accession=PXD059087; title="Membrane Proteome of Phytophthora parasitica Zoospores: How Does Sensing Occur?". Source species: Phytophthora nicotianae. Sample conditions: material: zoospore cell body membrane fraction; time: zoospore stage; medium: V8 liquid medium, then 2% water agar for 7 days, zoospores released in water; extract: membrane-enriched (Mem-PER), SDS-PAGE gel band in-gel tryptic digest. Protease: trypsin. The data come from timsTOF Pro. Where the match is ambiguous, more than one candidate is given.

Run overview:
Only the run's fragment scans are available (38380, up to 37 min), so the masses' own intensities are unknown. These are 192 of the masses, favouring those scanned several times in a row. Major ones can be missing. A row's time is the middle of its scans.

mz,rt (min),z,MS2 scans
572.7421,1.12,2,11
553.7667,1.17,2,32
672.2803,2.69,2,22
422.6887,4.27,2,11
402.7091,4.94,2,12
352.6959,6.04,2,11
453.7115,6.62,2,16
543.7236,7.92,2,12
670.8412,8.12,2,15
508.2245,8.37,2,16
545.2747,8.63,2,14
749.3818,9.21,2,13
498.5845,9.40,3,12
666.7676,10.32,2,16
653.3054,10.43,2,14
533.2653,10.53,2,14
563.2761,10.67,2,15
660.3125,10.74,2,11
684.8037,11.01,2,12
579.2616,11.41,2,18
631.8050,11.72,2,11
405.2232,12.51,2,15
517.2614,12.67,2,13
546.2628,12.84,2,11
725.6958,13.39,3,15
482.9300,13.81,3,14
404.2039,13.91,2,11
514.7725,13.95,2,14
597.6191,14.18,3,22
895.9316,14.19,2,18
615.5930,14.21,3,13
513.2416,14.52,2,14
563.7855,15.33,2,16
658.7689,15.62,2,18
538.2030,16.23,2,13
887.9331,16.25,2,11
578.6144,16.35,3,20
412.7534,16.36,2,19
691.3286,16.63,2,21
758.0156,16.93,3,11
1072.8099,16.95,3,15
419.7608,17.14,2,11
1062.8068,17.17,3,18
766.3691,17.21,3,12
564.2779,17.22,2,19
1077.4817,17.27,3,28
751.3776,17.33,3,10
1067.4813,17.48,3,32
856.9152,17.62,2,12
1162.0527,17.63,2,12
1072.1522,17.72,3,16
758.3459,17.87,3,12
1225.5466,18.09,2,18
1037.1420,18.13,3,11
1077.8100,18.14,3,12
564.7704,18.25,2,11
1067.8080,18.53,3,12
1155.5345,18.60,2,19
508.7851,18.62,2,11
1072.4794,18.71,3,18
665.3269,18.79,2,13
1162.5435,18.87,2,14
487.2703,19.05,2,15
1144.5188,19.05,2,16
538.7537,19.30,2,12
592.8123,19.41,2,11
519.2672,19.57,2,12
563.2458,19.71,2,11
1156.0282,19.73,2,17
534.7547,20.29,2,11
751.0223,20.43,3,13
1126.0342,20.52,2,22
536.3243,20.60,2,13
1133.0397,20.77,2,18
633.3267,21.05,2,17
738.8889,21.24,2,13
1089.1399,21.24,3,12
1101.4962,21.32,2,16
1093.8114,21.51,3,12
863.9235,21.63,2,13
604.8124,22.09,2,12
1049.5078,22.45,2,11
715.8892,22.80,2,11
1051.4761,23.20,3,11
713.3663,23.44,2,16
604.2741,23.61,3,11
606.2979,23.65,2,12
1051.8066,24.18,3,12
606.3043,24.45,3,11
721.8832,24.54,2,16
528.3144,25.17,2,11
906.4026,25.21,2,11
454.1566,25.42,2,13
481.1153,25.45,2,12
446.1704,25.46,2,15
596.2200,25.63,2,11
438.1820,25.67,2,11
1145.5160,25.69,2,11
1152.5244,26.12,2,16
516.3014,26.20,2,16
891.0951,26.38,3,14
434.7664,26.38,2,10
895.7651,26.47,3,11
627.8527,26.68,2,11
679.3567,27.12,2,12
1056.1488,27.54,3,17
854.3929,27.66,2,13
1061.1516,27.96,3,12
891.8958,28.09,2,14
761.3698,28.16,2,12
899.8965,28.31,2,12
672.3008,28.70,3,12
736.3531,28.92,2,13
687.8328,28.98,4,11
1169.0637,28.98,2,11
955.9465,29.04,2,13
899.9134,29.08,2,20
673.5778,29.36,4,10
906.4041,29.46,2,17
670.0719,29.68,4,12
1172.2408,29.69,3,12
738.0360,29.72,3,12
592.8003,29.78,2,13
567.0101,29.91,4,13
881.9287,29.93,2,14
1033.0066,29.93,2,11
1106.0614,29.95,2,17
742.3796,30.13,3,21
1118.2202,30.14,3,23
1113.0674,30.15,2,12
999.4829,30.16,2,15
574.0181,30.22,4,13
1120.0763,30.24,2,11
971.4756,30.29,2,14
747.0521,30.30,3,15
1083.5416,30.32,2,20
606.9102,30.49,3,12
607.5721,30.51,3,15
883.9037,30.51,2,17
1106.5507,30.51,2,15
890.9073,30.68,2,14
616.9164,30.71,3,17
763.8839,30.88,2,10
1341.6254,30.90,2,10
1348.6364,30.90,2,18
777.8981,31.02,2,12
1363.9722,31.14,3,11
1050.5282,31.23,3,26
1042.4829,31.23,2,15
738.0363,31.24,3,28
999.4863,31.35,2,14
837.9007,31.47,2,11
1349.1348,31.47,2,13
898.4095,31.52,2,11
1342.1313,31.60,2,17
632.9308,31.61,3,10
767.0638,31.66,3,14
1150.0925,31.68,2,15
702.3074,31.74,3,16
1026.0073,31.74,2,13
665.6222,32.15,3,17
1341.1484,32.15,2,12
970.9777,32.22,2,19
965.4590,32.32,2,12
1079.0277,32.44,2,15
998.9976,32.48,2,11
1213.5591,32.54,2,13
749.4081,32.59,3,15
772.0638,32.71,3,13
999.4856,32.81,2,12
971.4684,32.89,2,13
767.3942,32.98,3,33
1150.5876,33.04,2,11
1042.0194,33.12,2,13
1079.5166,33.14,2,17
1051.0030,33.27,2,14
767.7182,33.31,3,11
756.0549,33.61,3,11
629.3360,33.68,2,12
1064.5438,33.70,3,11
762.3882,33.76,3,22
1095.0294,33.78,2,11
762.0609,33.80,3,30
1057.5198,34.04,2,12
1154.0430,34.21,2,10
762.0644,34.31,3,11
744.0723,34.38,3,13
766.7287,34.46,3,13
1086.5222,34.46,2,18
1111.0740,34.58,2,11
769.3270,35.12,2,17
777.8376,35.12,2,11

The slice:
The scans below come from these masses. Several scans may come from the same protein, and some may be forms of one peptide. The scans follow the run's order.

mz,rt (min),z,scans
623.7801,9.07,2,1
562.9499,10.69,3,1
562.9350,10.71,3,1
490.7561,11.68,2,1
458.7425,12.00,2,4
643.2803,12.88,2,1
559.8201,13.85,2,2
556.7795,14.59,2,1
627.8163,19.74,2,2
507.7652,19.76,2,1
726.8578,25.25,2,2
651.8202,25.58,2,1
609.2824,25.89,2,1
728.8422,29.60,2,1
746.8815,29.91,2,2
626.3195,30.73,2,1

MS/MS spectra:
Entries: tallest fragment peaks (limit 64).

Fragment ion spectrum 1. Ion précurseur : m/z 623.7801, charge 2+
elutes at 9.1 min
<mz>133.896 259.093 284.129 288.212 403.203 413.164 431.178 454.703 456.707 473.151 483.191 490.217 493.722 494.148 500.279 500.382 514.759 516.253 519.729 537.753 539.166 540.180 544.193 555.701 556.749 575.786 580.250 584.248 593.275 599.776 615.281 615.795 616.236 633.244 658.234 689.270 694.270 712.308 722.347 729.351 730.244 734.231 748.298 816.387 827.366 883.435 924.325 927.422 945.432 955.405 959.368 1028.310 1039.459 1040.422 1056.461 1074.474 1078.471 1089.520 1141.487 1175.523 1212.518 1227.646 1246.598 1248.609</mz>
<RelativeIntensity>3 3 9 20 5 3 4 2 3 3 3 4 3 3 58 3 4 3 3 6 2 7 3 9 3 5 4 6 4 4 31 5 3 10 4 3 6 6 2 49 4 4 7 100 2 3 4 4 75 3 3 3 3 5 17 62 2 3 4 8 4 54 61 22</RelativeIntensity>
Assignments:
y4 500.279
y6 729.351
y7 816.387
y8 945.432
y9 1074.474
y10 1175.523
b4 431.178
b6 633.244
b9 959.368
y8-H2O 927.422
y9-H2O 1056.461
b3-H2O 284.129
b4-H2O 413.164
int EE 259.093
Leading candidate: ATEESDNPDLR [99%]
Protein: Beta-adaptin protein C (AM587_10008994, W2P8X7)

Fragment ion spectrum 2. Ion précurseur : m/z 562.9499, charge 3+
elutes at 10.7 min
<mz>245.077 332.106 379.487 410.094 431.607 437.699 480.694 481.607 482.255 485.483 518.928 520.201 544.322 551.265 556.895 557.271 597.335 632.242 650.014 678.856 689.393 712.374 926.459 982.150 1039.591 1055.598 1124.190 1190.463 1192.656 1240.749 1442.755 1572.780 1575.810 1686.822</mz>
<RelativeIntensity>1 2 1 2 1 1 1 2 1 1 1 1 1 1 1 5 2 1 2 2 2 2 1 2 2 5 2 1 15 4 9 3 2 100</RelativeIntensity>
Assignments:
y9 1055.598
y10 1192.656
y12 1442.755
b2 245.077
b3 332.106
prec-NH3+++ 557.271
prec 1686.822
Leading candidate: DESYHNRPAIETVR [90%]
Protein: Rab GDP dissociation inhibitor (AM587_10009401, W2G5Z9)

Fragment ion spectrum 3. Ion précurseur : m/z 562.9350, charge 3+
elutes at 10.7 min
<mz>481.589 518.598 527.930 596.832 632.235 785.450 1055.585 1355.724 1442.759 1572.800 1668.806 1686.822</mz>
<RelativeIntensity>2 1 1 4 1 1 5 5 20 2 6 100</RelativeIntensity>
Assignments:
y7 785.450
y9 1055.585
y10++ 596.832
y11 1355.724
y12 1442.759
y12+++ 481.589
b5 632.235
prec 1686.822
Leading candidate: DESYHNRPAIETVR [90%]
Protein: Rab GDP dissociation inhibitor (AM587_10009401, W2G5Z9)

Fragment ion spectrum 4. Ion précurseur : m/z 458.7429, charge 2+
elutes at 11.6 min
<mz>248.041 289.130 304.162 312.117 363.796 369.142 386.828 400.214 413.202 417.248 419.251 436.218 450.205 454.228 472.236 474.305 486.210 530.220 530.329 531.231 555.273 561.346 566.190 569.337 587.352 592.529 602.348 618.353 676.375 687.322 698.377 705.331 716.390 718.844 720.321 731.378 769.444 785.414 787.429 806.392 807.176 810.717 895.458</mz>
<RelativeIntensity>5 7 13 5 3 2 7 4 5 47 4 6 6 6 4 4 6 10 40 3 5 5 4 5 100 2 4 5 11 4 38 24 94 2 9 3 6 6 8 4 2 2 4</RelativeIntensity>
Assignments:
y2 304.162
y3 417.248
y4 530.329
y5 587.352
y6 716.390
y7 787.429
y3-NH3 400.214
y5-H2O 569.337
y6-H2O 698.377
b3-H2O 312.117
b4-H2O 369.142
Leading candidate: EAEGIIER [98%]
Protein: Beta-adaptin protein C (AM587_10008994, W2P8X7)

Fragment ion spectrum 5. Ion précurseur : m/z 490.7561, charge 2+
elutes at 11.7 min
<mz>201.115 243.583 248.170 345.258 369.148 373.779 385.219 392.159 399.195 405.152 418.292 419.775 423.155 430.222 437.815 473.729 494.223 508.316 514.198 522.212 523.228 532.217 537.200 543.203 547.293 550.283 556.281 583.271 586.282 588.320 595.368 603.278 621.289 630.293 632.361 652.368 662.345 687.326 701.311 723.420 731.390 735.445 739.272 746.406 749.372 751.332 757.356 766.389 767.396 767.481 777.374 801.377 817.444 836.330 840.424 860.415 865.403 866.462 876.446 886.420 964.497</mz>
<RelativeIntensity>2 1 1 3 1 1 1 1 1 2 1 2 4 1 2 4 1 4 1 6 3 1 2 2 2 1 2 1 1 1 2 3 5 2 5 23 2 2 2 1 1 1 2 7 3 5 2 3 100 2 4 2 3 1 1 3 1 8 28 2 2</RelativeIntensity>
Assignments:
y4 508.316
y6 652.368
y7 767.396
y8 866.462
y7-H2O 749.372
Leading candidate: NVDGSYVVK [95%]
Protein: Rab GDP dissociation inhibitor (AM587_10009401, W2G5Z9)

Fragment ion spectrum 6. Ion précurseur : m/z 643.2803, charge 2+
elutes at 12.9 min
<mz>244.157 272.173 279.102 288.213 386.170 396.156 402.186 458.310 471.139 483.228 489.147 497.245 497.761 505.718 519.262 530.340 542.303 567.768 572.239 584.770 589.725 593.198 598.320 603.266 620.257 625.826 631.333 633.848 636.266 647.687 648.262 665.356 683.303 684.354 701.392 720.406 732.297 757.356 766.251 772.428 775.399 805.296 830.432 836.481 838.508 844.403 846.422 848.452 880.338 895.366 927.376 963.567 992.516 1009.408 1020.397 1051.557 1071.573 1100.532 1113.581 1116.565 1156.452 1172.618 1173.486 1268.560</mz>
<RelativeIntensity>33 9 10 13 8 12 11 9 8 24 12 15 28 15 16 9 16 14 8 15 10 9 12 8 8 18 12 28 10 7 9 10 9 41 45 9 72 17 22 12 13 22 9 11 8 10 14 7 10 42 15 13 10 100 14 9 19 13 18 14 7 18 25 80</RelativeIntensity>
Assignments:
y5 603.266
y6 732.297
y7 895.366
y8 1009.408
b5 683.303
b7 927.376
int EEDD 489.147
Leading candidate: IYNYEEDDPK [99%]
Protein: Rab GDP dissociation inhibitor (AM587_10009401, W2G5Z9)

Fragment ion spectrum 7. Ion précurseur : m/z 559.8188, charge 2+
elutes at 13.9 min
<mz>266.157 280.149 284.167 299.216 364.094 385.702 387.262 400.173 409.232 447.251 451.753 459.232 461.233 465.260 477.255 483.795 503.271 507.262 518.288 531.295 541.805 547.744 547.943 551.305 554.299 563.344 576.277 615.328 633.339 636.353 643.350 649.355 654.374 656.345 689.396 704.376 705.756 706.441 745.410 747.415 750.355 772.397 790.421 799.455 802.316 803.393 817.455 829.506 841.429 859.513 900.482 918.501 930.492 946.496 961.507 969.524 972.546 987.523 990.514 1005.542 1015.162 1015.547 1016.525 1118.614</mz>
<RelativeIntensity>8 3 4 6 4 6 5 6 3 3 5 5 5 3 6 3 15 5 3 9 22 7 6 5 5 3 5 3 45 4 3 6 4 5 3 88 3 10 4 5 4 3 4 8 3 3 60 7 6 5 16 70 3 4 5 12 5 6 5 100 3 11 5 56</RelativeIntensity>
Assignments:
y2 284.167
y5 633.339
y6 704.376
y7 817.455
y7++ 409.232
y8 918.501
y9 1005.542
y9++ 503.271
y5-H2O 615.328
y7-H2O 799.455
y8-H2O 900.482
y9-H2O 987.523
b7-H2O 654.374
prec-NH3++ 551.305
prec 1118.614
Leading candidate: ISTLASVYHK [98%]
Protein: Beta-adaptin protein C (AM587_10008994, W2P8X7)

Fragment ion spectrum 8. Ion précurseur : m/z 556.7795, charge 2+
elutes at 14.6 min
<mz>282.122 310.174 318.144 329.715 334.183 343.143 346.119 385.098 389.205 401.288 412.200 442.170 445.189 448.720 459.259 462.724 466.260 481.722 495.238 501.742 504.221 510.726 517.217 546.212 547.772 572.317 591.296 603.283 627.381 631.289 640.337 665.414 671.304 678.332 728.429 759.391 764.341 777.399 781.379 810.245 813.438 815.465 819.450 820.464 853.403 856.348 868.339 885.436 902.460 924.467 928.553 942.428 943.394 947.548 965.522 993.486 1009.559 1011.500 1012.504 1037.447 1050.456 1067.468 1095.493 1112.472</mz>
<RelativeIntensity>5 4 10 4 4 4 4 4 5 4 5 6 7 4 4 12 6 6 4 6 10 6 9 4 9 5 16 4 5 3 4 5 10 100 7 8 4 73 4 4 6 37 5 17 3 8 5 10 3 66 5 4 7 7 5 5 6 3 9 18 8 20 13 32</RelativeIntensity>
Assignments:
y5 591.296
y6 678.332
y7 777.399
y7++ 389.205
y8 924.467
y9 1011.500
y7-H2O 759.391
y9-H2O 993.486
b3-H2O 318.144
prec-H2O++ 547.772
Leading candidate: TSFVSEEVSK [99%]
Protein: Electron transfer flavoprotein subunit alpha (L914_02295, W2P0Y4)

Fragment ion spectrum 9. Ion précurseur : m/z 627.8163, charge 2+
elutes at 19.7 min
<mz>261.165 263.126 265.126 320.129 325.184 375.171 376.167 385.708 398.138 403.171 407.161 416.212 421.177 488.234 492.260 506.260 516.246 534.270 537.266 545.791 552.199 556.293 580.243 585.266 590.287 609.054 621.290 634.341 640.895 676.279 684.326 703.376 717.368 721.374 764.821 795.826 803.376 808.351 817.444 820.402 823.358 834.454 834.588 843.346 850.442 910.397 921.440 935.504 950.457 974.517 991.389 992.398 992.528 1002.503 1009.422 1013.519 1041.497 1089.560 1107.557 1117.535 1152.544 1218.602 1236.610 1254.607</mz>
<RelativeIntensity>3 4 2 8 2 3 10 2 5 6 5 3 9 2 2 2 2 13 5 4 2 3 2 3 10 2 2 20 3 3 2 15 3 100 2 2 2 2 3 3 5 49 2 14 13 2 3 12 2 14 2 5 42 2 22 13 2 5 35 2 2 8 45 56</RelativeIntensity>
Assignments:
y6 634.341
y7 721.374
y8 834.454
y9 935.504
y10 992.528
y11 1107.557
b3 320.129
b4 421.177
b6 621.290
b9 950.457
y4-H2O 416.212
y7-H2O 703.376
y8-NH3 817.444
y10-H2O 974.517
y11-H2O 1089.560
b5-H2O 516.246
Leading candidate: FDGTLSVTEGTK [99%]
Protein: Phospholipid-transporting ATPase (L914_00477, W2HNZ5)

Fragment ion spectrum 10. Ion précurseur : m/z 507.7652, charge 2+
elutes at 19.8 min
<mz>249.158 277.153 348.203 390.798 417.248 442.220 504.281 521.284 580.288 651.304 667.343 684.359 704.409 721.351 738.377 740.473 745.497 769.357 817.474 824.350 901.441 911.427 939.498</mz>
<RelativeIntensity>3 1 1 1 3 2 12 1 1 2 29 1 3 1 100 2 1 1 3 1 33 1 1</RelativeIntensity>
Assignments:
y3 417.248
y4 504.281
y5 667.343
y6 738.377
y7 901.441
b2 277.153
y6-NH3 721.351
y7-H2O++ 442.220
b5-H2O 580.288
a2 249.158
Leading candidate: LYAYSLER [99%]
Protein: Rab GDP dissociation inhibitor (AM587_10009401, W2G5Z9)

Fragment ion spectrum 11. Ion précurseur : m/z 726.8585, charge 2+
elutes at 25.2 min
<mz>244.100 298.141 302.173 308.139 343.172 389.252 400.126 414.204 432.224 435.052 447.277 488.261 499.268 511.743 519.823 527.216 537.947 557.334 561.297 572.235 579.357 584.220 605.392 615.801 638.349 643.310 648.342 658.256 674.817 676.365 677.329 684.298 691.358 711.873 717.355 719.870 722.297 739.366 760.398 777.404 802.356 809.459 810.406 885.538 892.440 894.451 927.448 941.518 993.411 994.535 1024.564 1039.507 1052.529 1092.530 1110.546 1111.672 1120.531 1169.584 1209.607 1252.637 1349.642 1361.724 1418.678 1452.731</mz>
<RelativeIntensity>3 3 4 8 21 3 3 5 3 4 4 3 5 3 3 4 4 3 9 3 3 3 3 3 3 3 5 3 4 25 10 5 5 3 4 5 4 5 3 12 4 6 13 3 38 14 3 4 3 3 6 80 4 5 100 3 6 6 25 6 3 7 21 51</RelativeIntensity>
Assignments:
y3 389.252
y6 676.365
y7 777.404
y8 892.440
y9 1039.507
y10 1110.546
y11 1209.607
b4 414.204
b9 993.411
y9-NH3++ 511.743
y10-H2O 1092.530
Leading candidate: NEVAFDTDTALTR [98%]
Protein: Uncharacterized protein (AM587_10017615, W2J9B4)

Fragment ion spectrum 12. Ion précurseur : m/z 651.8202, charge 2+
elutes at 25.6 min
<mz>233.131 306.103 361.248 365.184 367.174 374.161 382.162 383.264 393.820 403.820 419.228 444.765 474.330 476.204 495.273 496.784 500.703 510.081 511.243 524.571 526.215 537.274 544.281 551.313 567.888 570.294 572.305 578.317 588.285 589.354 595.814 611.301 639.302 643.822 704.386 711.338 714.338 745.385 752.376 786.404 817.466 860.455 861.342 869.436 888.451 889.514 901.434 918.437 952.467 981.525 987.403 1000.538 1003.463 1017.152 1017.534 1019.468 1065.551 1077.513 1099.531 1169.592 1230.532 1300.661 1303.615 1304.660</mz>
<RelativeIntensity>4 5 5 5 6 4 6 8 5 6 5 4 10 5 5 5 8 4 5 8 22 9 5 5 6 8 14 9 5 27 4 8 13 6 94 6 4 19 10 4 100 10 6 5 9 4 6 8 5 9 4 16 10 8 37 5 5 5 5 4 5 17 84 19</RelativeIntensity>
Assignments: nothing assigned
Leading candidate: unidentified

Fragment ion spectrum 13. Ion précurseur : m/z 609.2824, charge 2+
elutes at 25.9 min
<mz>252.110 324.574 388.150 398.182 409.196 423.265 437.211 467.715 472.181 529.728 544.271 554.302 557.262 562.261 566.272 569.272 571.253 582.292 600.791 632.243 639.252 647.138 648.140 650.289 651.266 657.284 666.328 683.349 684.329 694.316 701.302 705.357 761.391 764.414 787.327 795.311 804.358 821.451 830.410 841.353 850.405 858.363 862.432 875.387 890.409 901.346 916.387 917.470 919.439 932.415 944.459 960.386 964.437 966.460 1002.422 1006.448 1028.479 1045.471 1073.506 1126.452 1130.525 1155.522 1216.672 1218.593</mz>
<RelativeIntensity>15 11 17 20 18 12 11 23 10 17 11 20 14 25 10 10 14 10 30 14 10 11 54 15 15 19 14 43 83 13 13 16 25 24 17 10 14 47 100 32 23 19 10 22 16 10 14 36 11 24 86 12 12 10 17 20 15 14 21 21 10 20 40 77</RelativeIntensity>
Assignments:
y3 423.265
y4 554.302
y5 683.349
y6 830.410
y7 944.459
y8 1073.506
y9 1130.525
b4 388.150
b7 795.311
y5-NH3 666.328
y9-NH3++ 557.262
Leading candidate: SGENFEMLYK [99%]
Protein: Electron transfer flavoprotein subunit alpha (L914_02295, W2P0Y4)

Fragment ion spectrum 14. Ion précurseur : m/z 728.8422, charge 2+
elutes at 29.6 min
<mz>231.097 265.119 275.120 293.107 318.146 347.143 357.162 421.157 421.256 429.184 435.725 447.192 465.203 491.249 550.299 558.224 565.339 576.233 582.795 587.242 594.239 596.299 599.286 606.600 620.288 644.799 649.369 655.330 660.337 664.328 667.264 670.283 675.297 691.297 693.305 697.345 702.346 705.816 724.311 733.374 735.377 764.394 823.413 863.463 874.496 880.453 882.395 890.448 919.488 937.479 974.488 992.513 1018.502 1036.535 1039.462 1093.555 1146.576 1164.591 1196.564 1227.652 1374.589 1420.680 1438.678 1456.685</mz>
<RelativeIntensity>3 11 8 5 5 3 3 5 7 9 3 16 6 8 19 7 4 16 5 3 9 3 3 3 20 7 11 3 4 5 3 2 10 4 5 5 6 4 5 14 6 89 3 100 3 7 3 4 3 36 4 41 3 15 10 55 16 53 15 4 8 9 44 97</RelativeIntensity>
Assignments:
y3 421.256
y4 550.299
y5 649.369
y6 764.394
y7 863.463
y8 992.513
y9 1093.555
y10 1164.591
y10++ 582.795
y11++ 664.328
b4 465.203
b5 594.239
b6 693.305
y8-H2O 974.488
y10-H2O 1146.576
y11-H2O++ 655.330
b4-H2O 447.192
b5-H2O 576.233
b6-H2O 675.297
a2 265.119
int TE 231.097
Leading candidate: EYATEVDVEFVR [90%]
Protein: Beta-adaptin protein C (AM587_10008994, W2P8X7)

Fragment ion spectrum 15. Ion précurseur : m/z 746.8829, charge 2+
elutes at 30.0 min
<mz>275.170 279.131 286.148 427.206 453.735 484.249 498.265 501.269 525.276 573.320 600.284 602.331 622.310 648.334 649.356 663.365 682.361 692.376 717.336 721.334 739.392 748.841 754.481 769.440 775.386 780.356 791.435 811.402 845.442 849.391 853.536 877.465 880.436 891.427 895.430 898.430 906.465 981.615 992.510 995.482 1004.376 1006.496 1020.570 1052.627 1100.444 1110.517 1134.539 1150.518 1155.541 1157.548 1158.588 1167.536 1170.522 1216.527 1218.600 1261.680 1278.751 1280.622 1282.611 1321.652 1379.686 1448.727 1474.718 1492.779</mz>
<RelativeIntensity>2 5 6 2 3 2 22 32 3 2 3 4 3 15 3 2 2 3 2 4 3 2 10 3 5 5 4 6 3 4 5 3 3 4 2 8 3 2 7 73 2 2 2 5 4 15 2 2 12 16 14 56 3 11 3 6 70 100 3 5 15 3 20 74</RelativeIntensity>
Assignments:
y2 275.170
y4 501.269
y5 648.334
y6 811.402
y7 898.430
y8 995.482
y9 1110.517
y10 1167.536
y11 1280.622
y12 1379.686
b8 845.442
b9 992.510
b11 1218.600
y4-NH3 484.249
y7-H2O 880.436
y10-NH3 1150.518
prec 1492.779
Leading candidate: LVIGDPSYFPEQK [99%]
Protein: Rab GDP dissociation inhibitor (AM587_10009401, W2G5Z9)

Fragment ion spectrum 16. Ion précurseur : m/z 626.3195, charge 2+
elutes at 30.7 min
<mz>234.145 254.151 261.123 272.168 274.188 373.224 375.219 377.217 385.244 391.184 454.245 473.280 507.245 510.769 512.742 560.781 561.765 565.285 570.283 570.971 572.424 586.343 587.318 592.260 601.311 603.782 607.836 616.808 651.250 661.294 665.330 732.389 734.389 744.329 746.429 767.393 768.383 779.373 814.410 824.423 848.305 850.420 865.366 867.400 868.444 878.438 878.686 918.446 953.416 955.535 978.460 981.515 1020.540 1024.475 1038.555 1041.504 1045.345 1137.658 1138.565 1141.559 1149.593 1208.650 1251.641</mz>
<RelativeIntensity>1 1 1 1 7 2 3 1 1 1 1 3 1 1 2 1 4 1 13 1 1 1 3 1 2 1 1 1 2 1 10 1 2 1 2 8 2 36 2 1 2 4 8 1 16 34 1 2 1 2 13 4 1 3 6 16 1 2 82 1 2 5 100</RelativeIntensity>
Assignments:
y2 274.188
y5 665.330
y6 779.373
y7 878.438
y8 1041.504
y9 1138.565
b4 473.280
b5 587.318
b6 734.389
b8 978.460
y8-NH3 1024.475
y8-NH3++ 512.742
y9-H2O++ 560.781
prec 1251.641
int PY 261.123
Leading candidate: IPYVNFEDVR [99%]
Protein: Phospholipid-transporting ATPase (L914_00477, W2HNZ5)
Likely also present: LTGITTYLADGK [z=2] - b4 385.244, y7 767.393, y8 868.444, y10 1038.555

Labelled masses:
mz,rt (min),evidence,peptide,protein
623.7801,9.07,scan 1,ATEESDNPDLR,Beta-adaptin protein C (W2P8X7)
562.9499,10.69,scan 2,DESYHNRPAIETVR,Rab GDP dissociation inhibitor (W2G5Z9)
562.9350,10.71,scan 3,DESYHNRPAIETVR,Rab GDP dissociation inhibitor (W2G5Z9)
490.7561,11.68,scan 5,NVDGSYVVK,Rab GDP dissociation inhibitor (W2G5Z9)
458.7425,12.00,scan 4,EAEGIIER,Beta-adaptin protein C (W2P8X7)
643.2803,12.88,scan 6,IYNYEEDDPK,Rab GDP dissociation inhibitor (W2G5Z9)
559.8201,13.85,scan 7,ISTLASVYHK,Beta-adaptin protein C (W2P8X7)
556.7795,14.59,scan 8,TSFVSEEVSK,Electron transfer flavoprotein subunit alpha (W2P0Y4)
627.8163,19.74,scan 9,FDGTLSVTEGTK,Phospholipid-transporting ATPase (W2HNZ5)
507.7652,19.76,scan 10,LYAYSLER,Rab GDP dissociation inhibitor (W2G5Z9)
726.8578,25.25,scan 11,NEVAFDTDTALTR,Uncharacterized protein (W2J9B4)
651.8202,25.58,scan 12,unknown,-
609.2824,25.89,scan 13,SGENFEMLYK,Electron transfer flavoprotein subunit alpha (W2P0Y4)
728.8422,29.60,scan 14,EYATEVDVEFVR,Beta-adaptin protein C (W2P8X7)
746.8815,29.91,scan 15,LVIGDPSYFPEQK,Rab GDP dissociation inhibitor (W2G5Z9)
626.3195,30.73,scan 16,IPYVNFEDVR,Phospholipid-transporting ATPase (W2HNZ5)

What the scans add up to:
- Scans 1, 4, 7 and 14: 4 peptides of Beta-adaptin protein C (AM587_10008994, W2P8X7). These scans cover residues 252-259, 375-386, 525-535 and 582-591 of its 915 residues.
- Scans 2, 3, 5, 6, 10 and 15: 5 peptides of Rab GDP dissociation inhibitor (AM587_10009401, W2G5Z9). These scans cover residues 122-130, 165-174, 212-225, 229-236 and 298-310 of its 462 residues.
- Scans 8 and 13: 2 peptides of Electron transfer flavoprotein subunit alpha (L914_02295, W2P0Y4). These scans cover residues 197-206 and 227-236 of its 330 residues.
- Scans 9 and 16: 2 peptides of Phospholipid-transporting ATPase (L914_00477, W2HNZ5). These scans cover residues 287-298 and 527-536 of its 1324 residues.